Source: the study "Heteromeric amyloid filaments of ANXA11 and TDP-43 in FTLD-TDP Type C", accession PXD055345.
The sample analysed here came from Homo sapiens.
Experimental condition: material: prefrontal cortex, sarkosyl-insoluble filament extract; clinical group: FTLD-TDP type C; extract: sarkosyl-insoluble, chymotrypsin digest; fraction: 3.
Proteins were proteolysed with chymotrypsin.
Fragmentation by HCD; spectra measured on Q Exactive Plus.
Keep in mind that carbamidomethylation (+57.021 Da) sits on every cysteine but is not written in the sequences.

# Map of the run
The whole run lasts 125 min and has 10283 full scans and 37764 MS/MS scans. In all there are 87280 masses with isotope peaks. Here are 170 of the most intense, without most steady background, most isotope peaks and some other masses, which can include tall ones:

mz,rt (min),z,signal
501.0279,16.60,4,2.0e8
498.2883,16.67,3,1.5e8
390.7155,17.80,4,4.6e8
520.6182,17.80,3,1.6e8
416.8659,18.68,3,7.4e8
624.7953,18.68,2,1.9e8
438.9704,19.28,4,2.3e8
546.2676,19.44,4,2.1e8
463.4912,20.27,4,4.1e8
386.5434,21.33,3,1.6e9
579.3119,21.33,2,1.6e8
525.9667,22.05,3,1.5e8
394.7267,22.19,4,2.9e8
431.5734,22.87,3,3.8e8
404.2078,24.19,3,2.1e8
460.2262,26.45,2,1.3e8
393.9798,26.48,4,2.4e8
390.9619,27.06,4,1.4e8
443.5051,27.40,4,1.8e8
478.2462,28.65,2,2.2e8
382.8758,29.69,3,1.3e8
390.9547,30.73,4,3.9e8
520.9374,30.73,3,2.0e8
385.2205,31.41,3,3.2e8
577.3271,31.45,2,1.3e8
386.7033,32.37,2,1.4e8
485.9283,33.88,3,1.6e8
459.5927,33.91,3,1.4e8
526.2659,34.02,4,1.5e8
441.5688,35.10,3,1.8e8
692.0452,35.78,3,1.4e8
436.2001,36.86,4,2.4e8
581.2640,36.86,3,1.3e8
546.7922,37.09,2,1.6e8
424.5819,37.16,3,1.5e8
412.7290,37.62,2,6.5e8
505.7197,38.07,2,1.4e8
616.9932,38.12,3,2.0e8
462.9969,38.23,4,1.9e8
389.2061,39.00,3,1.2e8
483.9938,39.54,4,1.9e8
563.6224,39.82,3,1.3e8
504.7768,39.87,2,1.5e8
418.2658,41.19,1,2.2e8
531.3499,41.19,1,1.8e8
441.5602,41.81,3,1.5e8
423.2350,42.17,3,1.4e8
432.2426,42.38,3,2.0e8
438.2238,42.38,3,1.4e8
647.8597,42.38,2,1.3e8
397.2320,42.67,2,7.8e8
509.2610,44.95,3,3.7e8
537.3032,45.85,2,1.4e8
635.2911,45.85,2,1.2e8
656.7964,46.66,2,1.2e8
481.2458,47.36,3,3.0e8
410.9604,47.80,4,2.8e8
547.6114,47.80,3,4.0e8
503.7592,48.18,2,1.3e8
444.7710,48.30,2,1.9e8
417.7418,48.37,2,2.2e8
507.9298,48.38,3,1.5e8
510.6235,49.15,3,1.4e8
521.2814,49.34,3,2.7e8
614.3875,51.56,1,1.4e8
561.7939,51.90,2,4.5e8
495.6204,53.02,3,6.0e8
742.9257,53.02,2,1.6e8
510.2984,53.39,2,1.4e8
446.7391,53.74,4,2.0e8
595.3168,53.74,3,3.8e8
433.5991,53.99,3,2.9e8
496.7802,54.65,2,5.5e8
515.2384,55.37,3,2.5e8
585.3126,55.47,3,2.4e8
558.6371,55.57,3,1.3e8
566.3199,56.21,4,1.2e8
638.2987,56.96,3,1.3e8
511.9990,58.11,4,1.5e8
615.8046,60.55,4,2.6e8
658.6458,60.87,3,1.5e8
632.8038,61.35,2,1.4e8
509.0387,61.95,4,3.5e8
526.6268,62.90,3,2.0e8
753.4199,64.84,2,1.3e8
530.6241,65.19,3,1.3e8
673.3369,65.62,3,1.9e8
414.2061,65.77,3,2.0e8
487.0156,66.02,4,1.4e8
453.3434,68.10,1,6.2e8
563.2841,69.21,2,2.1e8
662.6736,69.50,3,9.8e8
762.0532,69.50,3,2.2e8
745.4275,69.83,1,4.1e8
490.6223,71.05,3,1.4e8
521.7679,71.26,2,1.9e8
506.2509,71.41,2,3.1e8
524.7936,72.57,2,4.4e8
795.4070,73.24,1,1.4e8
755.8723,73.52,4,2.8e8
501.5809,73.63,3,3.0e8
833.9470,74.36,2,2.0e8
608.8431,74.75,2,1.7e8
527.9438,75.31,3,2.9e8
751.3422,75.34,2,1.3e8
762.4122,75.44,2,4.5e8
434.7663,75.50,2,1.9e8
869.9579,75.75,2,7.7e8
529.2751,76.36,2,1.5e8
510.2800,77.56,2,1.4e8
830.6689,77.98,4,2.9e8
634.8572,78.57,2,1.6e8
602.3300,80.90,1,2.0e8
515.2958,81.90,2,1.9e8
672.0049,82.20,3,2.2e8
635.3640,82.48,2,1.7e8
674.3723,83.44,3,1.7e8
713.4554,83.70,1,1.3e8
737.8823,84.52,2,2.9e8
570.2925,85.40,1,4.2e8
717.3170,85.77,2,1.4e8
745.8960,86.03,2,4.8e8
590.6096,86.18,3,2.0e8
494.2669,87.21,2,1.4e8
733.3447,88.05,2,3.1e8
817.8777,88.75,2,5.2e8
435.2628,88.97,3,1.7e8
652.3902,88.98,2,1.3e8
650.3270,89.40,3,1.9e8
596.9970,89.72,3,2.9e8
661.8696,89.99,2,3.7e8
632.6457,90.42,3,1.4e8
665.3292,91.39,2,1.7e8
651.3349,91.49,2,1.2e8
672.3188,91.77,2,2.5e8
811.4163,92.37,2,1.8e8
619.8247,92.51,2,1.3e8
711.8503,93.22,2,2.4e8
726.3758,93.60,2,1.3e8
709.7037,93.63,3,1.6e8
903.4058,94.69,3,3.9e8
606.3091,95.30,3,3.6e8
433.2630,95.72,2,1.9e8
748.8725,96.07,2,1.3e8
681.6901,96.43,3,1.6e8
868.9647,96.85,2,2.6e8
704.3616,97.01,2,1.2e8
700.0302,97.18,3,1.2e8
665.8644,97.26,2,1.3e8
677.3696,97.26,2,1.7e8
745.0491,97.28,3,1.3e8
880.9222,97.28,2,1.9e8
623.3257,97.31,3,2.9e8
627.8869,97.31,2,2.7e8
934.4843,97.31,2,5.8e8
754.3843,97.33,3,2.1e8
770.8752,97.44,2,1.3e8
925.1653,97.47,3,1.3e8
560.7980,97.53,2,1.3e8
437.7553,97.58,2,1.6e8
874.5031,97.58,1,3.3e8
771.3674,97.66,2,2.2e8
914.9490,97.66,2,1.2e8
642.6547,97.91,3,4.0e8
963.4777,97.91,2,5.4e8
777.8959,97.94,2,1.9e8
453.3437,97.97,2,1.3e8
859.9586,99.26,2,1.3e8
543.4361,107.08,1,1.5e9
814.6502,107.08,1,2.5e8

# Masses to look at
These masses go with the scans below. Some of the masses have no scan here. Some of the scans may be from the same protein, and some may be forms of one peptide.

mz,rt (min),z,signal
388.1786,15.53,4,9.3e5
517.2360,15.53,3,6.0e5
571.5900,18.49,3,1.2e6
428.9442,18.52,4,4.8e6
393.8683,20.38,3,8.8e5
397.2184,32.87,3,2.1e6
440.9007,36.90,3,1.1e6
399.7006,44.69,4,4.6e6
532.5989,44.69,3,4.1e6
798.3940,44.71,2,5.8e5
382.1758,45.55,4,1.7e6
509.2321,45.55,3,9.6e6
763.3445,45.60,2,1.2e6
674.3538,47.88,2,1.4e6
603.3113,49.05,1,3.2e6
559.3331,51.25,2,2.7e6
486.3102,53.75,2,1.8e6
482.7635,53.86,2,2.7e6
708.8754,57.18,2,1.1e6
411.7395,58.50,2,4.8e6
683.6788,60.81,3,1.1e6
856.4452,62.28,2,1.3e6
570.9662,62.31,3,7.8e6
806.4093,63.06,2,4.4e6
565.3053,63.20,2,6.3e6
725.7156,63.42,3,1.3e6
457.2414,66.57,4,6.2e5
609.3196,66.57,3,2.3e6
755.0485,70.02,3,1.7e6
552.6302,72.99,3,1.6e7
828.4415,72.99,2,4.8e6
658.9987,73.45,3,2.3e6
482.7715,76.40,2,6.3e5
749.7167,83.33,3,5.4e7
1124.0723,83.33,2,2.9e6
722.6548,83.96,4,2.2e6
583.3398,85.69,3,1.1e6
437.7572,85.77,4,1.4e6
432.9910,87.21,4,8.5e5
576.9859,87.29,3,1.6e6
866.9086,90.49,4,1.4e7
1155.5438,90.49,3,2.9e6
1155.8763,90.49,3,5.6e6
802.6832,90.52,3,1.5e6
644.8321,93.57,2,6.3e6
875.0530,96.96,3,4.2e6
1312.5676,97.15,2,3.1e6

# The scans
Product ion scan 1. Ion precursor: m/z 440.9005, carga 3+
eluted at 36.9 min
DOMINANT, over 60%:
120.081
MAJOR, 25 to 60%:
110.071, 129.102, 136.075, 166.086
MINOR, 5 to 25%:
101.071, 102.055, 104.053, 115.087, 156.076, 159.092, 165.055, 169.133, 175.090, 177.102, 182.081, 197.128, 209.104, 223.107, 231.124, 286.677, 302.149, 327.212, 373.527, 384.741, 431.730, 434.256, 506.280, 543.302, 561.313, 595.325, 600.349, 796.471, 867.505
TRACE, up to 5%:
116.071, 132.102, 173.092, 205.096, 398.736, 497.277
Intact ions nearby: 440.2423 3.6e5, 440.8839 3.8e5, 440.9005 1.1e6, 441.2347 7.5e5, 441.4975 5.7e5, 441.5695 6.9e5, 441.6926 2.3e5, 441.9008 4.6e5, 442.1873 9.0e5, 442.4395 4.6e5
Match: SKREVPVASGSGF [almost certain, 98%]
From: Serine protease HTRA1 (HTRA1, Q92743)
Annotation:
  166.086 y(1)
  223.107 y(2)
  600.349 b(5)
  796.471 b(7)
  398.736 b(7)++
  867.505 b(8)
  434.256 b(8)++
  506.280 b(10)++
  205.096 y(2)-H2O
  497.277 b(10)-H2O++
  102.055 immonium E
  120.081 immonium F

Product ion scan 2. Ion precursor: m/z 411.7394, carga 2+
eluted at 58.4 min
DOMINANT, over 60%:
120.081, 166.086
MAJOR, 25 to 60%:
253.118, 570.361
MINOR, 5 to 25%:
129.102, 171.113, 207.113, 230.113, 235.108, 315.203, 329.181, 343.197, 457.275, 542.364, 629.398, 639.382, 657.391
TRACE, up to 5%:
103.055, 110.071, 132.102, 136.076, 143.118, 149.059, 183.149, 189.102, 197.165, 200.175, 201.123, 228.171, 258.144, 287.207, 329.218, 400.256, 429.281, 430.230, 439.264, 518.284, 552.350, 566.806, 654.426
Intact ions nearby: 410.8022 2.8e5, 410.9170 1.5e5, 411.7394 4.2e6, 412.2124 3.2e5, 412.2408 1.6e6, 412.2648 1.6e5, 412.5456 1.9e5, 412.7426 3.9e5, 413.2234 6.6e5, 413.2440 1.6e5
Match: KVTAGISF [almost certain, 99%]
From: Serine protease HTRA1 (HTRA1, Q92743) (or a close relative)
Annotation:
  166.086 y(1)
  253.118 y(2)
  228.171 b(2)
  329.218 b(3)
  400.256 b(4)
  457.275 b(5)
  570.361 b(6)
  657.391 b(7)
  235.108 y(2)-H2O
  439.264 b(5)-H2O
  552.350 b(6)-H2O
  639.382 b(7)-H2O
  200.175 a(2)
  429.281 a(5)
  542.364 a(6)
  629.398 a(7)
  143.118 int. GI-CO
  171.113 int. GI
  201.123 int. VT
  230.113 int. TAG
  258.144 int. GIS
  329.181 int. VTAG
  343.197 int. TAGI
  120.081 immonium F

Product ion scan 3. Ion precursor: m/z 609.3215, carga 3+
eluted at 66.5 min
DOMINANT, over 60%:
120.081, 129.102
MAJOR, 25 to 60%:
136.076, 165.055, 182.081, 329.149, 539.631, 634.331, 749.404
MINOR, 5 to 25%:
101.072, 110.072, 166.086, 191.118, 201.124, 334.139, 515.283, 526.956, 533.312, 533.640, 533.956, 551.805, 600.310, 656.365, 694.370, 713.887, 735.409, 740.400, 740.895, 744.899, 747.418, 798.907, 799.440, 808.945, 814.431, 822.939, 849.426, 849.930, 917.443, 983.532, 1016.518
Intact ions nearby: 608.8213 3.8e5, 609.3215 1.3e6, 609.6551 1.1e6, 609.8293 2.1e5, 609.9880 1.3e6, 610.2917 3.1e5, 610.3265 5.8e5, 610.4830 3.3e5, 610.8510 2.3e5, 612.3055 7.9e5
Match: KTGLDIGRNKVEDAFY [highly likely, 90%]
From: Mitochondrial transcription rescue factor 1 (MTRES1, Q9P0P8)
Annotation:
  182.081 y(1)
  329.149 y(2)
  798.907 y(14)++
  849.426 y(15)++
  515.283 b(5)
  656.365 b(12)++
  713.887 b(13)++
  749.404 b(14)++
  822.939 b(15)++
  533.312 b(10)-H2O++
  740.400 b(14)-H2O++
  740.895 b(14)-NH3++
  814.431 b(15)-NH3++
  334.139 int. DAF
  120.081 immonium F
  136.076 immonium Y
  849.930 y(15)++ M+1

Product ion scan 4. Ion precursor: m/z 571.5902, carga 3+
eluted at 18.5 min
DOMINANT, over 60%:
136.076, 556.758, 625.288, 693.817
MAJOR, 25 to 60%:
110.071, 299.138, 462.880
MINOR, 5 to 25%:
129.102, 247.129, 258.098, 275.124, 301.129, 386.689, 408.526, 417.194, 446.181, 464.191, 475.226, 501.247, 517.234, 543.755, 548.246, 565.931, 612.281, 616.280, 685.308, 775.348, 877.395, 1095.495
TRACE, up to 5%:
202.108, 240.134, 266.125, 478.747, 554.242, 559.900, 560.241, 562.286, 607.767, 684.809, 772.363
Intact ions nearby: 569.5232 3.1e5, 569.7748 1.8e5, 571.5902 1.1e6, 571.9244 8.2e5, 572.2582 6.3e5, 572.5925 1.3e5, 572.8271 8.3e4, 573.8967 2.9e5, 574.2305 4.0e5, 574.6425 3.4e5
Match: YYHHPQDRDRYY [almost certain, 99%]
From: Heterogeneous nuclear ribonucleoprotein U-like protein 2 (HNRNPUL2, Q1KMD3)
Annotation:
  501.247 y(3)
  386.689 y(5)++
  556.758 y(8)++
  625.288 y(9)++
  417.194 y(9)+++
  693.817 y(10)++
  462.880 y(10)+++
  775.348 y(11)++
  517.234 y(11)+++
  464.191 b(3)
  301.129 b(4)++
  684.809 b(10)++
  548.246 y(8)-NH3++
  685.308 y(10)-NH3++
  446.181 b(3)-H2O
  299.138 a(2)
  247.129 int. HH-CO
  275.124 int. HH
  110.071 immonium H
  136.076 immonium Y

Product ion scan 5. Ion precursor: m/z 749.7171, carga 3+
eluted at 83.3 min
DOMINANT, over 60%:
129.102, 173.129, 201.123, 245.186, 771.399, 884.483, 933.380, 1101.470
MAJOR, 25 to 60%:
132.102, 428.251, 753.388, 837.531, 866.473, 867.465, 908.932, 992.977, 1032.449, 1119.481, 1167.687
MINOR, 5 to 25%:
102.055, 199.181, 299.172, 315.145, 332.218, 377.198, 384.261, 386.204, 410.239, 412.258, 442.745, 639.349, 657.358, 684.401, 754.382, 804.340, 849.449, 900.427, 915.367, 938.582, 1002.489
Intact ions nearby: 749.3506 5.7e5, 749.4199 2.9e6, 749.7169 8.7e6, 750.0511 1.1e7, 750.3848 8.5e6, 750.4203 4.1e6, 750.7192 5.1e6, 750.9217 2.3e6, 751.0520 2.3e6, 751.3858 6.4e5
Match: EAKVTQNLPMKEGCTEVSLL [highly likely, 90%]
From: Heterogeneous nuclear ribonucleoprotein U-like protein 2 (HNRNPUL2, Q1KMD3)
Annotation:
  132.102 y(1)
  245.186 y(2)
  332.218 y(3)
  428.251 b(4)
  657.358 b(6)
  771.399 b(7)
  386.204 b(7)++
  884.483 b(8)
  442.745 b(8)++
  908.932 b(16)++
  410.239 b(4)-H2O
  639.349 b(6)-H2O
  753.388 b(7)-H2O
  377.198 b(7)-H2O++
  866.473 b(8)-H2O
  867.465 b(8)-NH3
  900.427 b(16)-NH3++
  992.977 b(18)-H2O++
  102.055 a(1)
  173.129 int. VT-CO
  201.123 int. VT

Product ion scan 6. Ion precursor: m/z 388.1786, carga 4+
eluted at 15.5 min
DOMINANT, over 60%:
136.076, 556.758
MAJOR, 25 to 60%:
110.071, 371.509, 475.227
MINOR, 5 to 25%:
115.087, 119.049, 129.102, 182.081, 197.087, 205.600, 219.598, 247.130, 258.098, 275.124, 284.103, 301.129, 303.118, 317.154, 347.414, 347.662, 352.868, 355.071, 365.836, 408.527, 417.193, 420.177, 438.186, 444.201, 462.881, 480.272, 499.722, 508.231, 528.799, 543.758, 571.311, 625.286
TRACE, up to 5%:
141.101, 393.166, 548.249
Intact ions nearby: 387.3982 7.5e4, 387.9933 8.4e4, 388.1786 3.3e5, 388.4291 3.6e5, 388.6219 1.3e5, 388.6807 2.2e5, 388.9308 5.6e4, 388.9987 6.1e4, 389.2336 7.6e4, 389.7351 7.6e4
Against scan 4, the neutral mass is about 163.06 Da lighter. Recurring here: that scan's y(8)++, y(9)++, y(9)+++ and y(10)+++. Shifted by that mass, divided by the ion's charge: that scan's b(3) to 301.129 (b(2) here), b(4)++ to 219.598 (b(3)++ here).
Match: YHHPQDRDRYY [almost certain, 99%]
From: Heterogeneous nuclear ribonucleoprotein U-like protein 2 (HNRNPUL2, Q1KMD3)
Annotation:
  182.081 y(1)
  444.201 y(6)++
  508.231 y(7)++
  556.758 y(8)++
  371.509 y(8)+++
  625.286 y(9)++
  417.193 y(9)+++
  462.881 y(10)+++
  347.414 y(10)++++
  301.129 b(2)
  438.186 b(3)
  219.598 b(3)++
  499.722 y(7)-NH3++
  548.249 y(8)-NH3++
  420.177 b(3)-H2O
  247.130 int. HH-CO
  275.124 int. HH
  110.071 immonium H
  136.076 immonium Y
  347.662 y(10)++++ M+1

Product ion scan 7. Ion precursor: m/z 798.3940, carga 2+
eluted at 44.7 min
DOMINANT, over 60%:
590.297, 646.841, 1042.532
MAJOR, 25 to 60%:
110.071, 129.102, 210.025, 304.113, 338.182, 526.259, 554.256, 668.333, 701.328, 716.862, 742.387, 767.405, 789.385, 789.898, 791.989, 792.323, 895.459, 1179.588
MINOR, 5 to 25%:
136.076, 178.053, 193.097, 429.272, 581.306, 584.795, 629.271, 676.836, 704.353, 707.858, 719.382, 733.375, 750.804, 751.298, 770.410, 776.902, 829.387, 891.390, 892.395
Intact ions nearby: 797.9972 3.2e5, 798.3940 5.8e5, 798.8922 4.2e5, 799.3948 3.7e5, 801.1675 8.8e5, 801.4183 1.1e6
Match: TSDLHFQVSKDRY [almost certain, 99%]
From: Heterogeneous nuclear ribonucleoprotein U-like protein 2 (HNRNPUL2, Q1KMD3)
Annotation:
  338.182 y(2)
  581.306 y(4)
  668.333 y(5)
  767.405 y(6)
  895.459 y(7)
  1042.532 y(8)
  1179.588 y(9)
  590.297 y(9)++
  646.841 y(10)++
  704.353 y(11)++
  304.113 b(3)
  554.256 b(5)
  701.328 b(6)
  829.387 b(7)
  707.858 b(12)++
  526.259 a(5)
  789.385 parent-H2O++
  110.071 immonium H
  136.076 immonium Y

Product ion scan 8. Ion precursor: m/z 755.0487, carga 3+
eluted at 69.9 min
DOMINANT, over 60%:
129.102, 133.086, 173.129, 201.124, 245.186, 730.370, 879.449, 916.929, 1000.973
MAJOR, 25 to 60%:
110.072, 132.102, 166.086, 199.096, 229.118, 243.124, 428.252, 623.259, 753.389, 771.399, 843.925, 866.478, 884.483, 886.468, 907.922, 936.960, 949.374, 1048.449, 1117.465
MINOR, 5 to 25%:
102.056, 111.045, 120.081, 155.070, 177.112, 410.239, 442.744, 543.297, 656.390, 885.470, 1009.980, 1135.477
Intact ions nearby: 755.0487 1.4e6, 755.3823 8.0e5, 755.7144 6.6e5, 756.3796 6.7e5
Against scan 5, this peptide measures about 15.99 Da heavier. The peaks in common include scan 5's b(4), b(7), b(8), b(8)++, y(1) and y(2). Moved by the same mass, divided by the ion's charge: scan 5's b(16)++ to 916.929.
Match: EAKVTQNLPM[Oxidation]KEGCTEVSLL [highly likely, 90%]
From: Heterogeneous nuclear ribonucleoprotein U-like protein 2 (HNRNPUL2, Q1KMD3)
Annotation:
  132.102 y(1)
  245.186 y(2)
  428.252 b(4)
  771.399 b(7)
  884.483 b(8)
  442.744 b(8)++
  916.929 b(16)++
  1009.980 b(18)++
  410.239 b(4)-H2O
  753.389 b(7)-H2O
  866.478 b(8)-H2O
  907.922 b(16)-H2O++
  1000.973 b(18)-H2O++
  102.056 a(1)

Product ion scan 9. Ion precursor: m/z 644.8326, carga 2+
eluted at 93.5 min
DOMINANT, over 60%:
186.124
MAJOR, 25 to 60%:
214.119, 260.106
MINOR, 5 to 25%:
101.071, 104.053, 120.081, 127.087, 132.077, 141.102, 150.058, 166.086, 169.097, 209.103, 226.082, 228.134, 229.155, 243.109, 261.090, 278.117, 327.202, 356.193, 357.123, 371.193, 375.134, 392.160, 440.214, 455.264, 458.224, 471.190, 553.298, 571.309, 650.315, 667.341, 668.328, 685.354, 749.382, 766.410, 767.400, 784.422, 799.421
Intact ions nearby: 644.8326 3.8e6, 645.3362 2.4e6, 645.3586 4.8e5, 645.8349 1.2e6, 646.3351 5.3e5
Match: NVLGAETVLNQM [almost certain, 99%]
From: Heterogeneous nuclear ribonucleoprotein U-like protein 2 (HNRNPUL2, Q1KMD3)
Annotation:
  150.058 y(1)
  278.117 y(2)
  392.160 y(3)
  214.119 b(2)
  327.202 b(3)
  455.264 b(5)
  685.354 b(7)
  784.422 b(8)
  260.106 y(2)-H2O
  261.090 y(2)-NH3
  375.134 y(3)-NH3
  667.341 b(7)-H2O
  668.328 b(7)-NH3
  766.410 b(8)-H2O
  767.400 b(8)-NH3
  186.124 a(2)
  228.134 int. LN
  243.109 int. NQ
  356.193 int. LNQ
  371.193 int. LGAE
  101.071 immonium Q
  104.053 immonium M

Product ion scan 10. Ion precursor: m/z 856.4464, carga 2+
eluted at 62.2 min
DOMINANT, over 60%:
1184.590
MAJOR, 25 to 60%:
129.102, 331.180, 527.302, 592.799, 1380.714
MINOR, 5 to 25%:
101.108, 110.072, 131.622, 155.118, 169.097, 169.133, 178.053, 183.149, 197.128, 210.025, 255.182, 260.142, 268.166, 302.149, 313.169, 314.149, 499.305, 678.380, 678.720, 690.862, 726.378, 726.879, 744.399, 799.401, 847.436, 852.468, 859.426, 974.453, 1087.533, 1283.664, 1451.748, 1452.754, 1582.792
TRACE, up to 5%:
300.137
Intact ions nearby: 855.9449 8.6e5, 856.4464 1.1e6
Match: KMAPVPLDDSNRPASL via the M+1 peak [almost certain, 99%]
From: Bcl-2-associated transcription factor 1 (BCLAF1, Q9NYF8)
Annotation:
  744.399 y(7)
  859.426 y(8)
  974.453 y(9)
  1087.533 y(10)
  1184.590 y(11)
  592.799 y(11)++
  1283.664 y(12)
  1380.714 y(13)
  690.862 y(13)++
  1451.748 y(14)
  726.378 y(14)++
  1582.792 y(15)
  260.142 b(2)
  331.180 b(3)
  527.302 b(5)
  852.468 b(8)
  313.169 b(3)-H2O
  101.108 a(1)
  499.305 a(5)
  847.436 parent-NH3++
  169.097 int. AP
  169.133 int. PV-CO
  197.128 int. PV
  268.166 int. APV
  300.137 int. MAP
  726.879 y(14)++ M+1
  1452.754 y(14) M+1

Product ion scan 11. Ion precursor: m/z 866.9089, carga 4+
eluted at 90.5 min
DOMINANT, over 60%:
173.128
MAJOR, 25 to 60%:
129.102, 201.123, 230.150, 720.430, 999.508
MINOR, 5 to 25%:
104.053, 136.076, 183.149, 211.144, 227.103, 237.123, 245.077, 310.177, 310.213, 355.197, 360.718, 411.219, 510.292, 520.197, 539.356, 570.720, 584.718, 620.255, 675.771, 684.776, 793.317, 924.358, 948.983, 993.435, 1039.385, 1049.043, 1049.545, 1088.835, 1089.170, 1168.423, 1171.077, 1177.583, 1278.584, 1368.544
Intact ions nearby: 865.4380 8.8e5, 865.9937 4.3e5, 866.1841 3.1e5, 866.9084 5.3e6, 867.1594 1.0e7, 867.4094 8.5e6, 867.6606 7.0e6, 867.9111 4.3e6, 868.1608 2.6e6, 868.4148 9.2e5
Match: SLPEKCDYMDEVTYGELEKEEAQPIVTKY [highly likely, 90%]
From: Heterogeneous nuclear ribonucleoprotein U-like protein 2 (HNRNPUL2, Q1KMD3)
Annotation:
  310.177 y(2)
  411.219 y(3)
  510.292 y(4)
  720.430 y(6)
  360.718 y(6)++
  948.983 y(16)++
  999.508 y(17)++
  1049.043 y(18)++
  1171.077 y(20)++
  1088.835 y(27)+++
  201.123 b(2)
  993.435 b(8)
  620.255 b(10)++
  1368.544 b(11)
  684.776 b(11)++
  675.771 b(11)-H2O++
  173.128 a(2)
  183.149 int. LP-CO
  211.144 int. LP
  227.103 int. PE
  230.150 int. TK
  245.077 int. DE
  310.213 int. PIV
  355.197 int. PEK
  539.356 int. PIVTK
  793.317 int. PEKCDY
  104.053 immonium M
  136.076 immonium Y
  1049.545 y(18)++ M+1
  1089.170 y(27)+++ M+1

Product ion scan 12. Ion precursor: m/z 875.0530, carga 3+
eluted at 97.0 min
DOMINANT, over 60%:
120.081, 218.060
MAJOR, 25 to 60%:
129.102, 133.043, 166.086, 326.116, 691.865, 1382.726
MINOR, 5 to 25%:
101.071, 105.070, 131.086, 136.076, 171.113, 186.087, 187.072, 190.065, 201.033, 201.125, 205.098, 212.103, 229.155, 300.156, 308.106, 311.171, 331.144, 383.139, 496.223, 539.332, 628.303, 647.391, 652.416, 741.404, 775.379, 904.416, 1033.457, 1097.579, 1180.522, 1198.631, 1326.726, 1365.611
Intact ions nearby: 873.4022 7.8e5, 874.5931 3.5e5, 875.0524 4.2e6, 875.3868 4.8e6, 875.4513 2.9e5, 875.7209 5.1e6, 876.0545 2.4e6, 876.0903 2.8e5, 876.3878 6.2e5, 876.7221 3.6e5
Match: KAENGQFEEFGQTFGENDVIGCF [highly likely, 90%]
From: Heterogeneous nuclear ribonucleoprotein U-like protein 2 (HNRNPUL2, Q1KMD3)
Annotation:
  166.086 y(1)
  326.116 y(2)
  383.139 y(3)
  496.223 y(4)
  628.303 b(6)
  775.379 b(7)
  904.416 b(8)
  1033.457 b(9)
  1180.522 b(10)
  1365.611 b(12)
  308.106 y(2)-H2O
  311.171 b(3)-H2O
  331.144 int. IGC
  101.071 immonium Q
  120.081 immonium F
  133.043 immonium C(cam)

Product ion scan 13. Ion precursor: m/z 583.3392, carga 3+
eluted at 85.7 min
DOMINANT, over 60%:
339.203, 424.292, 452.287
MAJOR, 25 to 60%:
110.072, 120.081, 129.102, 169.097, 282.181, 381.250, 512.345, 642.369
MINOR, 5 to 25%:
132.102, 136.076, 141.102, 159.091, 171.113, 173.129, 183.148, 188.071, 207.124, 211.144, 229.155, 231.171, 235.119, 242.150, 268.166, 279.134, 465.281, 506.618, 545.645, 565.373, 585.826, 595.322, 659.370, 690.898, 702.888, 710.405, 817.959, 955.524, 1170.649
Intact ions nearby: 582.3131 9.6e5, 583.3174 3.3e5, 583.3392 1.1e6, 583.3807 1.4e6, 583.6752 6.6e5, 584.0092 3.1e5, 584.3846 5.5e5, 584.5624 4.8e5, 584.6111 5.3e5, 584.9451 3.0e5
Match: ISKDSLADRALLPHVL [highly likely, 90%]
From: Heterogeneous nuclear ribonucleoprotein U-like protein 2 (HNRNPUL2, Q1KMD3)
Annotation:
  132.102 y(1)
  231.171 y(2)
  465.281 y(4)
  710.405 y(13)++
  817.959 y(15)++
  545.645 y(15)+++
  1170.649 b(11)
  585.826 b(11)++
  642.369 b(12)++
  690.898 b(13)++
  173.129 a(2)
  110.072 immonium H

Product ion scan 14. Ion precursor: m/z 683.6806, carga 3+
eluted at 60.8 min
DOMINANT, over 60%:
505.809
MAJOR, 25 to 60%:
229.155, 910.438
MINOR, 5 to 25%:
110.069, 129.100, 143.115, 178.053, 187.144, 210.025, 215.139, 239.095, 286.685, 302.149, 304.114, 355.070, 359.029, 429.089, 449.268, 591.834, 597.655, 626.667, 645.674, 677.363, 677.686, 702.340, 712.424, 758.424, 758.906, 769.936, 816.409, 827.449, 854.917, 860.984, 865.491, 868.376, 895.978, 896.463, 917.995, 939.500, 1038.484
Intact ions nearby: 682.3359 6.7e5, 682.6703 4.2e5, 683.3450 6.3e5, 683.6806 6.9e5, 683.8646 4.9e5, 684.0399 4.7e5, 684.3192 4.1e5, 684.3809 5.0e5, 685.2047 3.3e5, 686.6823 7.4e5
Match: TSDLHFQVSKDRYGGQPL via the M+1 peak [about even, 60%]; else something else [about even, 40%]
From: Heterogeneous nuclear ribonucleoprotein U-like protein 2 (HNRNPUL2, Q1KMD3), if the peptide is right
Annotation:
  229.155 y(2)
  816.409 y(14)++
  304.114 b(3)
  910.438 b(16)++
  110.069 immonium H

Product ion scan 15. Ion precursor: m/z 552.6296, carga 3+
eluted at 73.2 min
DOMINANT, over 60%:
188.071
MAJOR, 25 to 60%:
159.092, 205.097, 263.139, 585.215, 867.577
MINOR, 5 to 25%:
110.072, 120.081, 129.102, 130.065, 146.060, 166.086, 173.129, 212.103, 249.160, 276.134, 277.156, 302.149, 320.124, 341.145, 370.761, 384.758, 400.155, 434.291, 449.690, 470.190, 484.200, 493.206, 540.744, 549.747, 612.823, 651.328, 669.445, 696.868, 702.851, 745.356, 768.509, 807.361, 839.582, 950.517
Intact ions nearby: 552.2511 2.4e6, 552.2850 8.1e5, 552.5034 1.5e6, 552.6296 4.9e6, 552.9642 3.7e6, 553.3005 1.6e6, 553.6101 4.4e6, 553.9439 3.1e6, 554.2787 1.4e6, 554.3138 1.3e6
Match: SRKVVVVVPNEEDW [highly likely, 90%]
From: Heterogeneous nuclear ribonucleoprotein U-like protein 2 (HNRNPUL2, Q1KMD3)
Annotation:
  205.097 y(1)
  320.124 y(2)
  669.445 b(6)
  768.509 b(7)
  384.758 b(7)++
  867.577 b(8)
  434.291 b(8)++
  839.582 a(8)
  341.145 int. PNE
  470.190 int. PNEE
  585.215 int. PNEED
  159.092 immonium W

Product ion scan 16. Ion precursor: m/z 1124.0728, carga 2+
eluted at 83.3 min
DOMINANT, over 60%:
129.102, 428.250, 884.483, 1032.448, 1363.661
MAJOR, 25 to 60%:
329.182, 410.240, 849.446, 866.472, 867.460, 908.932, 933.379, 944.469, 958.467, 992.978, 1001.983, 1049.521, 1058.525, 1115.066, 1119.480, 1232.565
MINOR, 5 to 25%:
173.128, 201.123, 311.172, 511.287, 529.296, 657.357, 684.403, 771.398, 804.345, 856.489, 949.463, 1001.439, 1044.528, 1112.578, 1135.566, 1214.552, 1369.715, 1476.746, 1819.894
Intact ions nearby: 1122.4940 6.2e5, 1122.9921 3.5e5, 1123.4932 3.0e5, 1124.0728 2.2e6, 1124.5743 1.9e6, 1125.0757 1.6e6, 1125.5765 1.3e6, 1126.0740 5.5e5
Same neutral mass as scan 5, in a different charge state and at about the same time. The peaks in common include that scan's b(4), b(6), b(7), b(8) and b(16)++.
Match: EAKVTQNLPMKEGCTEVSLL [almost certain, 99%]
From: Heterogeneous nuclear ribonucleoprotein U-like protein 2 (HNRNPUL2, Q1KMD3)
Annotation:
  1135.566 y(10)
  1363.661 y(12)
  1476.746 y(13)
  1819.894 y(16)
  329.182 b(3)
  428.250 b(4)
  529.296 b(5)
  657.357 b(6)
  771.398 b(7)
  884.483 b(8)
  1112.578 b(10)
  1369.715 b(12)
  908.932 b(16)++
  958.467 b(17)++
  1001.983 b(18)++
  1058.525 b(19)++
  311.172 b(3)-H2O
  410.240 b(4)-H2O
  511.287 b(5)-H2O
  866.472 b(8)-H2O
  867.460 b(8)-NH3
  949.463 b(17)-H2O++
  992.978 b(18)-H2O++
  1049.521 b(19)-H2O++
  856.489 a(8)
  1115.066 parent-H2O++
  173.128 int. VT-CO
  201.123 int. VT

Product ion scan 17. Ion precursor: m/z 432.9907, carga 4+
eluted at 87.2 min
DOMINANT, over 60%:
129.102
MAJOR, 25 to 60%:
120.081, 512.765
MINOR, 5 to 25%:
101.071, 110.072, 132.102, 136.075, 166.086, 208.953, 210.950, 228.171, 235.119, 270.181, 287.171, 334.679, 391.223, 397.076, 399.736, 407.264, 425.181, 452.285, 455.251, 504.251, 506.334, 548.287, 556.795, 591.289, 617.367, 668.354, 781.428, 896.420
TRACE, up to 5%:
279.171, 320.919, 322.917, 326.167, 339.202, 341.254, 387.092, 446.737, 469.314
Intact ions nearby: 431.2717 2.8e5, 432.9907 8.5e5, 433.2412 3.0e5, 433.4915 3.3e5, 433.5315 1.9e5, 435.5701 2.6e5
Match: KSAFPHLQDAQVKLF [almost certain, 99%]
From: Exportin-1 (XPO1, O14980)
Annotation:
  166.086 y(1)
  279.171 y(2)
  407.264 y(3)
  506.334 y(4)
  287.171 b(3)
  668.354 b(6)
  334.679 b(6)++
  781.428 b(7)
  391.223 b(7)++
  455.251 b(8)++
  512.765 b(9)++
  548.287 b(10)++
  617.367 y(5)-NH3
  326.167 b(6)-NH3++
  446.737 b(8)-NH3++
  504.251 b(9)-NH3++
  228.171 int. VK
  235.119 int. PH
  341.254 int. VKL
  469.314 int. QVKL
  591.289 int. PHLQD
  101.071 immonium Q
  110.072 immonium H
  120.081 immonium F

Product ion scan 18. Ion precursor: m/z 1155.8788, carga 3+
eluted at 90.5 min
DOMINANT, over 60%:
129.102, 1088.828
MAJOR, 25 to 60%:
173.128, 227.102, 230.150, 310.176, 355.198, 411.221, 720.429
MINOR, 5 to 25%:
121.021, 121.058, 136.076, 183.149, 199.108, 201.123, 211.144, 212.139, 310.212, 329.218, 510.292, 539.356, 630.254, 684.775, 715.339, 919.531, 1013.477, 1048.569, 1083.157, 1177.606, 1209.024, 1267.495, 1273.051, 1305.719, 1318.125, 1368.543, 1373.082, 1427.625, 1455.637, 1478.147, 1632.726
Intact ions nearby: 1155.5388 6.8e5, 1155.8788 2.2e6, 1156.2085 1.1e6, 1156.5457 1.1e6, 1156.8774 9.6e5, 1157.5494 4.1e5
Match: SLPEKCDYMDEVTYGELEKEEAQPIVTKY via the M+1 peak [highly likely, 90%]
From: Heterogeneous nuclear ribonucleoprotein U-like protein 2 (HNRNPUL2, Q1KMD3)
Annotation:
  310.176 y(2)
  411.221 y(3)
  510.292 y(4)
  720.429 y(6)
  919.531 y(8)
  1048.569 y(9)
  1177.606 y(10)
  1305.719 y(11)
  1318.125 y(22)++
  1455.637 y(24)++
  1632.726 y(27)++
  201.123 b(2)
  715.339 b(6)
  1368.543 b(11)
  684.775 b(11)++
  1209.024 b(20)++
  1373.082 b(23)++
  1478.147 b(25)++
  173.128 a(2)
  183.149 int. LP-CO
  199.108 int. PE-CO
  211.144 int. LP
  212.139 int. TK-H2O
  227.102 int. PE
  230.150 int. TK
  310.212 int. PIV
  329.218 int. VTK
  355.198 int. PEK
  539.356 int. PIVTK
  630.254 int. PEKCD
  136.076 immonium Y

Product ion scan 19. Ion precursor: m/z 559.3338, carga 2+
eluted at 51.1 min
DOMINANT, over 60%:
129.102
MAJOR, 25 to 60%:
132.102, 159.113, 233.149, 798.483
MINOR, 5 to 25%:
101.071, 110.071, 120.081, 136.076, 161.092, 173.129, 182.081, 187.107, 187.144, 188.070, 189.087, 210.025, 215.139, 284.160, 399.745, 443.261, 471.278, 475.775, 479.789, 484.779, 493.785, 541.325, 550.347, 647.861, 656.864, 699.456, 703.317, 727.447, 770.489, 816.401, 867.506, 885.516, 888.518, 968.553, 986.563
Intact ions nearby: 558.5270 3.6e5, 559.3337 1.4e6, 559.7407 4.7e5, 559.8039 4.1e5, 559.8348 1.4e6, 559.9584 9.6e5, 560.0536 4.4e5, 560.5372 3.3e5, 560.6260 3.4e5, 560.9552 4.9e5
Match: TKDRLLASTL [almost certain, 99%]
From: Bcl-2-associated transcription factor 1 (BCLAF1, Q9NYF8)
Annotation:
  132.102 y(1)
  233.149 y(2)
  888.518 y(8)
  727.447 b(6)
  798.483 b(7)
  399.745 b(7)++
  885.516 b(8)
  443.261 b(8)++
  986.563 b(9)
  493.785 b(9)++
  215.139 y(2)-H2O
  867.506 b(8)-H2O
  968.553 b(9)-H2O
  484.779 b(9)-H2O++
  699.456 a(6)
  770.489 a(7)
  161.092 int. ST-CO
  189.087 int. ST

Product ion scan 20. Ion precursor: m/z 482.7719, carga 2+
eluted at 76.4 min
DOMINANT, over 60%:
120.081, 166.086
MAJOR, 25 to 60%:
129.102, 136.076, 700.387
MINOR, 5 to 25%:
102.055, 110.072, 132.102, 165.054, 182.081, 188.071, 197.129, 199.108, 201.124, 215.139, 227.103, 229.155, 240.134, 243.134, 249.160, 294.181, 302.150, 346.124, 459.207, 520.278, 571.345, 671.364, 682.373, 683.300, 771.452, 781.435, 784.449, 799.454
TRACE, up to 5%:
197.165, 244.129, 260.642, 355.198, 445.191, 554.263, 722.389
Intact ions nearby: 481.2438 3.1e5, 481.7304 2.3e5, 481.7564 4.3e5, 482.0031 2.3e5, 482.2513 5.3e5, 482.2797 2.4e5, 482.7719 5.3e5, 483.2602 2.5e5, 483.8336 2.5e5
Match: KLLSEEVF [highly likely, 90%]
From: Exportin-1 (XPO1, O14980)
Annotation:
  166.086 y(1)
  571.345 b(5)
  700.387 b(6)
  799.454 b(7)
  682.373 b(6)-H2O
  781.435 b(7)-H2O
  201.124 int. LS
  346.124 int. SEE
  445.191 int. SEEV
  459.207 int. LSEE
  102.055 immonium E
  120.081 immonium F

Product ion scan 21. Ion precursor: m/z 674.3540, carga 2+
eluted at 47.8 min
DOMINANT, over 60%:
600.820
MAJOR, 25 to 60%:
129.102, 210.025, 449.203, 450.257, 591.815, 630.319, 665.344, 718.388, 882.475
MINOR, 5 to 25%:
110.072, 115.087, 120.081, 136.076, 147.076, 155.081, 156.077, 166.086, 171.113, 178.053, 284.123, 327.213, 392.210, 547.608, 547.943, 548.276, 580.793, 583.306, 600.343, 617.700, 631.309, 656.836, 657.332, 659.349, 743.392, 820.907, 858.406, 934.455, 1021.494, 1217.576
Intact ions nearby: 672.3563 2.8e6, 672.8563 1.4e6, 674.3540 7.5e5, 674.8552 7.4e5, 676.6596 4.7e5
Match: LGRSSELRPGEF [almost certain, 99%]
From: Serine protease HTRA1 (HTRA1, Q92743)
Annotation:
  166.086 y(1)
  449.203 y(4)
  718.388 y(6)
  934.455 y(8)
  1021.494 y(9)
  171.113 b(2)
  327.213 b(3)
  630.319 b(6)
  450.257 b(8)++
  591.815 b(11)++
  580.793 y(10)-NH3++
  882.475 b(8)-NH3
  583.306 b(11)-NH3++
  665.344 parent-H2O++
  155.081 int. PG
  284.123 int. PGE
  120.081 immonium F

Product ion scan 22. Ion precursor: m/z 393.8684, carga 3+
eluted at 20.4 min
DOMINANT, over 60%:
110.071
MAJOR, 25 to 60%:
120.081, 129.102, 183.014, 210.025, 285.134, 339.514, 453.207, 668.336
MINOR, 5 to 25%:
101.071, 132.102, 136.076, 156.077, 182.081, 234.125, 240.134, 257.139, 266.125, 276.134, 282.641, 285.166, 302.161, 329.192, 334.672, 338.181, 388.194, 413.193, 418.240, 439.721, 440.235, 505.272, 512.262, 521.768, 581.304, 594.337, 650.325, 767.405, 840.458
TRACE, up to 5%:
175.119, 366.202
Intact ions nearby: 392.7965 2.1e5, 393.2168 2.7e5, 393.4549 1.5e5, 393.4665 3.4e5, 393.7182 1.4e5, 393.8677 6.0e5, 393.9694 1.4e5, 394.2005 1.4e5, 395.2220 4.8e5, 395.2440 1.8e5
Against scan 7, the neutral mass is about 416.19 Da lighter. Shared peaks include that scan's y(2), y(4), y(5) and y(6). Moved by the same mass: scan 7's b(6) to 285.134 (b(2) here), b(7) to 413.193 (b(3) here).
Match: HFQVSKDRY [almost certain, 99%]
From: Heterogeneous nuclear ribonucleoprotein U-like protein 2 (HNRNPUL2, Q1KMD3)
Annotation:
  182.081 y(1)
  338.181 y(2)
  453.207 y(3)
  581.304 y(4)
  668.336 y(5)
  334.672 y(5)++
  767.405 y(6)
  521.768 y(8)++
  285.134 b(2)
  413.193 b(3)
  512.262 b(4)
  282.641 y(4)-NH3++
  650.325 y(5)-H2O
  439.721 y(7)-NH3++
  257.139 a(2)
  388.194 parent-NH3+++
  276.134 int. FQ
  101.071 immonium Q
  110.071 immonium H
  120.081 immonium F
  136.076 immonium Y

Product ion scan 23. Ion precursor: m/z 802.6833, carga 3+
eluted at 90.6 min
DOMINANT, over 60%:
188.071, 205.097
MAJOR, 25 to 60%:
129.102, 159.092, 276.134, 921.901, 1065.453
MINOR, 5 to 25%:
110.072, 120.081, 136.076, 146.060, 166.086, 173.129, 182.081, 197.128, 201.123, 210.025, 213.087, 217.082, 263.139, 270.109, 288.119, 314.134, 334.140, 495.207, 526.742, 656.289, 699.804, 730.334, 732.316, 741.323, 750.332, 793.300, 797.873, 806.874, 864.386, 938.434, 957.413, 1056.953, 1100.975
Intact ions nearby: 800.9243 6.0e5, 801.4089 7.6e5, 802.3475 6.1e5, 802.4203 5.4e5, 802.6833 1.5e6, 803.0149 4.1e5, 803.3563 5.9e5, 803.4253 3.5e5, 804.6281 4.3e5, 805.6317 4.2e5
Match: SDREEIAHNMQSTLDDATDAW via the M+1 peak [almost certain, 99%]
From: Stomatin (STOM, P27105)
Annotation:
  205.097 y(1)
  276.134 y(2)
  793.300 y(7)
  730.334 b(6)
  938.434 b(8)
  526.742 b(9)++
  656.289 b(11)++
  699.804 b(12)++
  750.332 b(13)++
  806.874 b(14)++
  864.386 b(15)++
  921.901 b(16)++
  957.413 b(17)++
  1065.453 b(19)++
  1100.975 b(20)++
  741.323 b(13)-H2O++
  797.873 b(14)-H2O++
  1056.953 b(19)-NH3++
  217.082 int. TD
  270.109 int. DAT-H2O
  288.119 int. DAT
  110.072 immonium H
  159.092 immonium W

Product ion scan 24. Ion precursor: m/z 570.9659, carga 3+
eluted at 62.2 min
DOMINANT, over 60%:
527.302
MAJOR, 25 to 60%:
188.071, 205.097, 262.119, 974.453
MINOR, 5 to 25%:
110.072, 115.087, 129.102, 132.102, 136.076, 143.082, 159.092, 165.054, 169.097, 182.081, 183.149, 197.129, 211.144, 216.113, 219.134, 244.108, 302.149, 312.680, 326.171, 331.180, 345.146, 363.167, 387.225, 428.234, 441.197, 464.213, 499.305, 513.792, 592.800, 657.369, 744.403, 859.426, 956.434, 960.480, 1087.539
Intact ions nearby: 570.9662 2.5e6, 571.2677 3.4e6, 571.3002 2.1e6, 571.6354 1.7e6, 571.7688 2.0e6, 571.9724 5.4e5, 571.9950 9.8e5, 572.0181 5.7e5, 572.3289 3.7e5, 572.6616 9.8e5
Match: KMAPVPLDDSNRPASL [almost certain, 99%]
From: Bcl-2-associated transcription factor 1 (BCLAF1, Q9NYF8)
Annotation:
  132.102 y(1)
  219.134 y(2)
  387.225 y(4)
  657.369 y(6)
  744.403 y(7)
  859.426 y(8)
  974.453 y(9)
  1087.539 y(10)
  592.800 y(11)++
  331.180 b(3)
  428.234 b(4)
  527.302 b(5)
  312.680 b(6)++
  956.434 y(9)-H2O
  499.305 a(5)
  169.097 int. AP
  183.149 int. PL-CO
  197.129 int. PV
  211.144 int. PL
  326.171 int. PLD
  441.197 int. PLDD

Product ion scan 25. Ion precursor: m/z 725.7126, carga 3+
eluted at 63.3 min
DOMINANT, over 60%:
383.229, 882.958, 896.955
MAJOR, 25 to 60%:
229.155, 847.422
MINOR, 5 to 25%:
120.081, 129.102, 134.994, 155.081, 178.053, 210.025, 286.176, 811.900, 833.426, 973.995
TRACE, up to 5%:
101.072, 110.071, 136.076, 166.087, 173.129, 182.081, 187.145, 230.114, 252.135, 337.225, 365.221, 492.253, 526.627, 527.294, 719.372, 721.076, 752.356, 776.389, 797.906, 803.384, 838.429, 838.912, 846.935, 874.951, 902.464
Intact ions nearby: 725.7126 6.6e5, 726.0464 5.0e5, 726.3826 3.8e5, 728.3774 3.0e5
Match: RRAASGGSGSENVGPPAAAVPGPL [highly likely, 90%]
From: Isoform 2 of Serine/threonine-protein kinase TAO2 (TAOK2, Q9UL54-2)
Annotation:
  229.155 y(2)
  286.176 y(3)
  383.229 y(4)
  776.389 b(17)++
  811.900 b(18)++
  847.422 b(19)++
  896.955 b(20)++
  973.995 b(22)++
  365.221 y(4)-H2O
  803.384 b(18)-NH3++
  838.912 b(19)-NH3++
  155.081 int. GP
  230.114 int. AAS
  252.135 int. GPP

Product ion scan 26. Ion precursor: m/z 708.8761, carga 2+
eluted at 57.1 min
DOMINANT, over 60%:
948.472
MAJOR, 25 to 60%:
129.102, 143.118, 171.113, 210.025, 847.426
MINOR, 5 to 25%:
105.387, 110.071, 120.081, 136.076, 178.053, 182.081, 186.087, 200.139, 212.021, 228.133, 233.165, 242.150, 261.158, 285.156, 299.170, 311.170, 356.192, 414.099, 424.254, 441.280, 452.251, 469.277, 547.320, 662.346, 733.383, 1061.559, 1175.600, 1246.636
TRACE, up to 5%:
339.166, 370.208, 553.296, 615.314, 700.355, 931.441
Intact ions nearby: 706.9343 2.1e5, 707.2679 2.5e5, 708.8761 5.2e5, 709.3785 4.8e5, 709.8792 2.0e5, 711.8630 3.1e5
Match: AVANITNADSATRL [almost certain, 99%]
From: Stomatin (STOM, P27105)
Annotation:
  547.320 y(5)
  662.346 y(6)
  733.383 y(7)
  847.426 y(8)
  948.472 y(9)
  1061.559 y(10)
  1175.600 y(11)
  1246.636 y(12)
  171.113 b(2)
  242.150 b(3)
  356.192 b(4)
  469.277 b(5)
  931.441 y(9)-NH3
  615.314 y(12)-NH3++
  339.166 b(4)-NH3
  452.251 b(5)-NH3
  553.296 b(6)-NH3
  143.118 a(2)
  441.280 a(5)
  700.355 parent-NH3++
  186.087 int. AN
  200.139 int. NI-CO
  228.133 int. NI
  285.156 int. VAN
  299.170 int. ANI

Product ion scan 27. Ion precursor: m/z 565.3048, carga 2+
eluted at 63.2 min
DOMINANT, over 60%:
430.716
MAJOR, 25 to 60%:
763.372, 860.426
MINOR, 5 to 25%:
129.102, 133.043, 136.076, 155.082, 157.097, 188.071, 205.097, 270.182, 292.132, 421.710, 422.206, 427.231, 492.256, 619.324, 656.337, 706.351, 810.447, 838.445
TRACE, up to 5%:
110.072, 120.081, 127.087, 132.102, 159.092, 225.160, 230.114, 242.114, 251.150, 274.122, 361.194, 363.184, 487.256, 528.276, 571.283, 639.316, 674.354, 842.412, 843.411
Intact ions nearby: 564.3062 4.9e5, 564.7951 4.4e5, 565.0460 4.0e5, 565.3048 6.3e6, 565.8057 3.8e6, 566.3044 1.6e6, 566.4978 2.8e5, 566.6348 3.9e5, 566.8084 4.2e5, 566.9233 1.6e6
Match: VGLPGSGKTQW [almost certain, 99%]
From: Heterogeneous nuclear ribonucleoprotein U-like protein 2 (HNRNPUL2, Q1KMD3)
Annotation:
  205.097 y(1)
  619.324 y(5)
  706.351 y(6)
  763.372 y(7)
  860.426 y(8)
  430.716 y(8)++
  487.256 y(9)++
  157.097 b(2)
  270.182 b(3)
  842.412 y(8)-H2O
  421.710 y(8)-H2O++
  422.206 y(8)-NH3++
  129.102 a(2)
  127.087 int. PG-CO
  155.082 int. PG
  230.114 int. TQ
  242.114 int. PGS
  427.231 int. PGSGK
  528.276 int. PGSGKT
  159.092 immonium W

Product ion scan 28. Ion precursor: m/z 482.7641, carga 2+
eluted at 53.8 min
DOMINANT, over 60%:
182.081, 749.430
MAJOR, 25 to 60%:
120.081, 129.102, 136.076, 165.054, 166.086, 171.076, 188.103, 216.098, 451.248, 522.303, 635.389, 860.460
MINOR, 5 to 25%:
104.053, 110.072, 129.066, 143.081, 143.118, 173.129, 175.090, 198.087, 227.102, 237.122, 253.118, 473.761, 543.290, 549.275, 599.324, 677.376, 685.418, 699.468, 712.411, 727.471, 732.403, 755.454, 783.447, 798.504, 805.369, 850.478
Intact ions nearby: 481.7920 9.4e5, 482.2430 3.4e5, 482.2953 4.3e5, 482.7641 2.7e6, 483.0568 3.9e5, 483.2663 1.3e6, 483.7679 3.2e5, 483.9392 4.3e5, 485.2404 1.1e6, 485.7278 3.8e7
Match: NTNIRLAY [almost certain, 99%]
From: Exportin-1 (XPO1, O14980)
Annotation:
  182.081 y(1)
  253.118 y(2)
  522.303 y(4)
  635.389 y(5)
  749.430 y(6)
  850.478 y(7)
  216.098 b(2)
  599.324 b(5)
  712.411 b(6)
  783.447 b(7)
  732.403 y(6)-NH3
  198.087 b(2)-H2O
  188.103 a(2)
  755.454 a(7)
  473.761 parent-H2O++
  136.076 immonium Y

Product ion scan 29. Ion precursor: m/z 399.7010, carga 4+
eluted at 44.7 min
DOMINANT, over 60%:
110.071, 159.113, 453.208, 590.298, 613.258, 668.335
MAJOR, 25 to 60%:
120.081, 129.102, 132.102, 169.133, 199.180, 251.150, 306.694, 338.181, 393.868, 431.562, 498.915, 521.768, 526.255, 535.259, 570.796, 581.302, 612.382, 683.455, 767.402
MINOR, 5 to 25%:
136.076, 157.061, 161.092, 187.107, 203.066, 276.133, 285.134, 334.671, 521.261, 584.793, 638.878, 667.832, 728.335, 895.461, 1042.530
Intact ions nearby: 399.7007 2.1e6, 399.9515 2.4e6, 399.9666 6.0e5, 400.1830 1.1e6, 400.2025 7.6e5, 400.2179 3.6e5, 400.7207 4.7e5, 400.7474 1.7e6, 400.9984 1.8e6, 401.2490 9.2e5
Same neutral mass as scan 7, at another charge and at about the same time. The peaks in common include that scan's y(2), y(4), y(5), y(6), y(7), y(8) and y(9)++.
Match: TSDLHFQVSKDRY [almost certain, 99%]
From: Heterogeneous nuclear ribonucleoprotein U-like protein 2 (HNRNPUL2, Q1KMD3)
Annotation:
  338.181 y(2)
  453.208 y(3)
  581.302 y(4)
  668.335 y(5)
  334.671 y(5)++
  767.402 y(6)
  895.461 y(7)
  1042.530 y(8)
  521.768 y(8)++
  590.298 y(9)++
  393.868 y(9)+++
  431.562 y(10)+++
  498.915 y(12)+++
  161.092 a(2)
  159.113 int. VS-CO
  187.107 int. VS
  203.066 int. SD
  251.150 int. LH
  276.133 int. FQ
  285.134 int. HF
  110.071 immonium H
  120.081 immonium F
  136.076 immonium Y

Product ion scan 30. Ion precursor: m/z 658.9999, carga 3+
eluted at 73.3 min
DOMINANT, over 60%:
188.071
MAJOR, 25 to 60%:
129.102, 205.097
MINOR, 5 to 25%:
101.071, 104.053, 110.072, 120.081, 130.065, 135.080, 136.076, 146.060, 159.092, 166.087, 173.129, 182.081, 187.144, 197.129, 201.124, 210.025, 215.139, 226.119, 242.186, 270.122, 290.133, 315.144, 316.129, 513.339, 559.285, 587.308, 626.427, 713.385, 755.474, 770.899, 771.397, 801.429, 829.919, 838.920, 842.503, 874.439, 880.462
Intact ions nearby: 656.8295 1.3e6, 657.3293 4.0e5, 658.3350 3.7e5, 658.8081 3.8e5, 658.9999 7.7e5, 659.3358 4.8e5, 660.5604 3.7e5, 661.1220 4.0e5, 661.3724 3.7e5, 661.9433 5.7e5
Match: ISIKAIESPNKEDDTQW via the M+1 peak [almost certain, 99%]
From: Receptor expression-enhancing protein 5 (REEP5, Q00765)
Annotation:
  205.097 y(1)
  201.124 b(2)
  513.339 b(5)
  626.427 b(6)
  755.474 b(7)
  842.503 b(8)
  713.385 b(13)++
  770.899 b(14)++
  315.144 y(2)-H2O
  316.129 y(2)-NH3
  173.129 a(2)
  101.071 immonium Q
  159.092 immonium W
  771.397 b(14)++ M+1

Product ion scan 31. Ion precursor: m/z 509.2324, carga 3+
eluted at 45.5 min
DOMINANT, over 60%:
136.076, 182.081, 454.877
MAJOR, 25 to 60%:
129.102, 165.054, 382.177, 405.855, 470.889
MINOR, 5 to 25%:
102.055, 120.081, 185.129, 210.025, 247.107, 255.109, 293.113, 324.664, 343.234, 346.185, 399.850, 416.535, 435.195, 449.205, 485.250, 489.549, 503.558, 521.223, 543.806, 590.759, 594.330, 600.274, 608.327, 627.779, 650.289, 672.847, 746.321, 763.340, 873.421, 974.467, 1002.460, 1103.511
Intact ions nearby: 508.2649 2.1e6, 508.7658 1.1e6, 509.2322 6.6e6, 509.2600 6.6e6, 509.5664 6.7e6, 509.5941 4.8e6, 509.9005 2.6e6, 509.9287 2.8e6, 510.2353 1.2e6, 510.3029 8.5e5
Match: DRYRGDYDRFY [almost certain, 99%]
From: Heterogeneous nuclear ribonucleoprotein U-like protein 2 (HNRNPUL2, Q1KMD3)
Annotation:
  182.081 y(1)
  485.250 y(3)
  600.274 y(4)
  627.779 y(9)++
  470.889 y(10)+++
  435.195 b(3)
  324.664 b(5)++
  763.340 b(6)
  382.177 b(6)++
  521.223 b(8)++
  255.109 b(2)-NH3
  746.321 b(6)-NH3
  590.759 b(9)-NH3++
  503.558 parent-NH3+++
  120.081 immonium F
  136.076 immonium Y

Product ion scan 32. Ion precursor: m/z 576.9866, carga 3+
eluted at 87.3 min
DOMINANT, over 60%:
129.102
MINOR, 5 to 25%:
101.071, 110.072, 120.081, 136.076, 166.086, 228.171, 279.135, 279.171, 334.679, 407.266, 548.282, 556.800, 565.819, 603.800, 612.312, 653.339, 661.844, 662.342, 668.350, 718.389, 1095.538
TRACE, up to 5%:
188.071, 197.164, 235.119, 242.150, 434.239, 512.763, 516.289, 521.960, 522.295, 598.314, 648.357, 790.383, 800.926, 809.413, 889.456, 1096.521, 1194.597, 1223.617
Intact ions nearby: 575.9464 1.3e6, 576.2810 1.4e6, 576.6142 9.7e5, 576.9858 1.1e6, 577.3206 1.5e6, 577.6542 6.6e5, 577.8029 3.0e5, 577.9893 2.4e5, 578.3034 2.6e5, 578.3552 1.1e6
The same neutral mass as scan 17, in a different charge state and at about the same time. Shared peaks include that scan's b(6), b(6)++, b(9)++, b(10)++, y(1), y(2) and y(3).
Match: KSAFPHLQDAQVKLF [almost certain, 99%]
From: Exportin-1 (XPO1, O14980)
Annotation:
  166.086 y(1)
  279.171 y(2)
  407.266 y(3)
  648.357 y(11)++
  800.926 y(14)++
  434.239 b(4)
  668.350 b(6)
  334.679 b(6)++
  512.763 b(9)++
  548.282 b(10)++
  1223.617 b(11)
  612.312 b(11)++
  661.844 b(12)++
  522.295 y(9)-H2O++
  603.800 b(11)-NH3++
  653.339 b(12)-NH3++
  228.171 int. VK
  235.119 int. PH
  242.150 int. LQ
  101.071 immonium Q
  110.072 immonium H
  120.081 immonium F
  662.342 b(12)++ M+1

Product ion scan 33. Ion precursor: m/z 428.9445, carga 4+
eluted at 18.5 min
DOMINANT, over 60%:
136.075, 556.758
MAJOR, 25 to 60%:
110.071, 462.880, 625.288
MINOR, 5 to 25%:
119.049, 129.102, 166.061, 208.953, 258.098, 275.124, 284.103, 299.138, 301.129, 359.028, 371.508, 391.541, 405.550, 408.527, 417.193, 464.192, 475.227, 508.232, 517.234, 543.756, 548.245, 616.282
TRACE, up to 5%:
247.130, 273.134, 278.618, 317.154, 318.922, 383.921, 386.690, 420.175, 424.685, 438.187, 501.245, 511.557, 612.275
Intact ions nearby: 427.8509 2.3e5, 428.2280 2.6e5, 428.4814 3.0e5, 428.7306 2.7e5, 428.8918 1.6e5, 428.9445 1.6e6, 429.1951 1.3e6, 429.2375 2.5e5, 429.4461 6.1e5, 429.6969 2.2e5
Same neutral mass as scan 4, in a different charge state and at about the same time. Shared peaks include scan 4's b(4)++, y(3), y(5)++, y(8)++, y(9)++, y(9)+++, y(10)+++ and y(11)+++.
Match: YYHHPQDRDRYY [almost certain, 99%]
From: Heterogeneous nuclear ribonucleoprotein U-like protein 2 (HNRNPUL2, Q1KMD3)
Annotation:
  501.245 y(3)
  386.690 y(5)++
  508.232 y(7)++
  556.758 y(8)++
  371.508 y(8)+++
  625.288 y(9)++
  417.193 y(9)+++
  462.880 y(10)+++
  517.234 y(11)+++
  464.192 b(3)
  301.129 b(4)++
  548.245 y(8)-NH3++
  299.138 a(2)
  424.685 parent-NH3++++
  247.130 int. HH-CO
  275.124 int. HH
  438.187 int. YHH
  612.275 int. PQDRD
  110.071 immonium H
  136.075 immonium Y

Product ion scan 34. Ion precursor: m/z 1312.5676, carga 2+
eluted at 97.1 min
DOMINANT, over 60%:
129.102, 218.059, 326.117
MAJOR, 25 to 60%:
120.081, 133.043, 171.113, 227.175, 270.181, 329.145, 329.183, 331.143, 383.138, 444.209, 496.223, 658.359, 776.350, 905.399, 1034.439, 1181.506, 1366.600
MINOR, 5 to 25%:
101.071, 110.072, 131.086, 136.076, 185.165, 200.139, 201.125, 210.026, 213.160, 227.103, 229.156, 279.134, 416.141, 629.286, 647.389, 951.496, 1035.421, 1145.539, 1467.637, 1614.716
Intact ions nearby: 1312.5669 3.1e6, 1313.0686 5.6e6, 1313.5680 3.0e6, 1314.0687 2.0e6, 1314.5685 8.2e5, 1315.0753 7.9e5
Relative to scan 12, the neutral mass is about 0.98 Da heavier. Shared peaks include that scan's y(2), y(3) and y(4). Moved by the same mass: that scan's b(6) to 629.286, b(7) to 776.350, b(8) to 905.399, b(9) to 1034.439, b(10) to 1181.506.
Match: KAEN[Deamidated]GQFEEFGQTFGENDVIGCF [highly likely, 95%]
From: Heterogeneous nuclear ribonucleoprotein U-like protein 2 (HNRNPUL2, Q1KMD3)
Annotation:
  326.117 y(2)
  383.138 y(3)
  496.223 y(4)
  200.139 b(2)
  329.183 b(3)
  444.209 b(4)
  629.286 b(6)
  776.350 b(7)
  905.399 b(8)
  1034.439 b(9)
  1181.506 b(10)
  1366.600 b(12)
  1467.637 b(13)
  1614.716 b(14)
  171.113 int. IG
  185.165 int. VI-CO
  213.160 int. VI
  218.059 int. GC
  270.181 int. VIG
  329.145 int. NDV
  331.143 int. IGC
  416.141 int. GEND
  101.071 immonium Q
  120.081 immonium F
  133.043 immonium C(cam)

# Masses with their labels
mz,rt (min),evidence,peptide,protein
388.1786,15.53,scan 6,YHHPQDRDRYY,HNRNPUL2
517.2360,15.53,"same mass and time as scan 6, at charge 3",YHHPQDRDRYY,HNRNPUL2
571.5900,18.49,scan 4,YYHHPQDRDRYY,HNRNPUL2
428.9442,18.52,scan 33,YYHHPQDRDRYY,HNRNPUL2
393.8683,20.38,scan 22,HFQVSKDRY,HNRNPUL2
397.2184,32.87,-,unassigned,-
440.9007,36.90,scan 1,SKREVPVASGSGF,HTRA1
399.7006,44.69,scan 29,TSDLHFQVSKDRY,HNRNPUL2
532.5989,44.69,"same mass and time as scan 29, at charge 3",TSDLHFQVSKDRY,HNRNPUL2
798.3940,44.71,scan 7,TSDLHFQVSKDRY,HNRNPUL2
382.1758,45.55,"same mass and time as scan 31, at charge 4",DRYRGDYDRFY,HNRNPUL2
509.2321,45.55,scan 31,DRYRGDYDRFY,HNRNPUL2
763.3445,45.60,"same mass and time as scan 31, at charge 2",DRYRGDYDRFY,HNRNPUL2
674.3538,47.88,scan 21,LGRSSELRPGEF,HTRA1
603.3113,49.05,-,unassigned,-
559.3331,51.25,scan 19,TKDRLLASTL,BCLAF1
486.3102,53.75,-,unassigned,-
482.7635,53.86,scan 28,NTNIRLAY,XPO1
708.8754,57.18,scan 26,AVANITNADSATRL,STOM
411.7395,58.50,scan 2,KVTAGISF,HTRA1 (or a close relative)
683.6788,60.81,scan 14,TSDLHFQVSKDRYGGQPL via the M+1 peak (uncertain),"HNRNPUL2, if the peptide is right"
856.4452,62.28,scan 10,KMAPVPLDDSNRPASL via the M+1 peak,BCLAF1
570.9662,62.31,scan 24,KMAPVPLDDSNRPASL,BCLAF1
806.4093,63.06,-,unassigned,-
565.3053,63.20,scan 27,VGLPGSGKTQW,HNRNPUL2
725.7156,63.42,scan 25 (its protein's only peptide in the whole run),RRAASGGSGSENVGPPAAAVPGPL,TAOK2 (rests on one peptide)
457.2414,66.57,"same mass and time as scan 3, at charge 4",KTGLDIGRNKVEDAFY,MTRES1
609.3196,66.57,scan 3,KTGLDIGRNKVEDAFY,MTRES1
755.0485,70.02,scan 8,EAKVTQNLPM[Oxidation]KEGCTEVSLL,HNRNPUL2
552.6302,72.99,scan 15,SRKVVVVVPNEEDW,HNRNPUL2
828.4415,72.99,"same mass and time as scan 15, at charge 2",SRKVVVVVPNEEDW,HNRNPUL2
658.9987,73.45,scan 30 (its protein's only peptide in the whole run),ISIKAIESPNKEDDTQW via the M+1 peak,REEP5 (rests on one peptide)
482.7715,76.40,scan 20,KLLSEEVF,XPO1
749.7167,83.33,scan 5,EAKVTQNLPMKEGCTEVSLL,HNRNPUL2
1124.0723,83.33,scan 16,EAKVTQNLPMKEGCTEVSLL,HNRNPUL2
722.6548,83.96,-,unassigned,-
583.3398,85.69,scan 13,ISKDSLADRALLPHVL,HNRNPUL2
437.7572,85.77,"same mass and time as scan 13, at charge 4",ISKDSLADRALLPHVL,HNRNPUL2
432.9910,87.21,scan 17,KSAFPHLQDAQVKLF,XPO1
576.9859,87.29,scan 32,KSAFPHLQDAQVKLF,XPO1
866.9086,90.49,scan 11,SLPEKCDYMDEVTYGELEKEEAQPIVTKY,HNRNPUL2
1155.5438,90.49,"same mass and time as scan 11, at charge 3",SLPEKCDYMDEVTYGELEKEEAQPIVTKY,HNRNPUL2
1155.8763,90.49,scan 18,SLPEKCDYMDEVTYGELEKEEAQPIVTKY via the M+1 peak,HNRNPUL2
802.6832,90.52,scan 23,SDREEIAHNMQSTLDDATDAW via the M+1 peak,STOM
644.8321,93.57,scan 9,NVLGAETVLNQM,HNRNPUL2
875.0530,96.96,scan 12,KAENGQFEEFGQTFGENDVIGCF,HNRNPUL2
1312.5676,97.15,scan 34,KAEN[Deamidated]GQFEEFGQTFGENDVIGCF,HNRNPUL2

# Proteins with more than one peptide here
- Scans 1, 2 and 21: 3 peptides of Serine protease HTRA1 (HTRA1, Q92743). These scans cover residues 195-207, 267-278 and 346-353 of its 480 residues. 1 of the peptides could also come from a close relative.
- Scans 4, 5, 6, 7, 8, 9, 11, 12, 13, 15, 16, 18, 22, 27, 29, 31, 33 and 34: 12 peptides of Heterogeneous nuclear ribonucleoprotein U-like protein 2 (HNRNPUL2, Q1KMD3). These scans cover residues 252-264, 295-314, 342-364, 389-404, 458-468, 482-493, 556-569, 597-625, 692-702 and 726-737 of its 747 residues. Scan 14 may belong here too.
- Scans 10, 19 and 24: 2 peptides of Bcl-2-associated transcription factor 1 (BCLAF1, Q9NYF8). These scans cover residues 550-575 of its 920 residues.
- Scans 17, 20, 28 and 32: 3 peptides of Exportin-1 (XPO1, O14980). These scans cover residues 172-179, 301-308 and 983-997 of its 1071 residues.
- Scans 23 and 26: 2 peptides of Stomatin (STOM, P27105). These scans cover residues 132-145 and 165-185 of its 288 residues.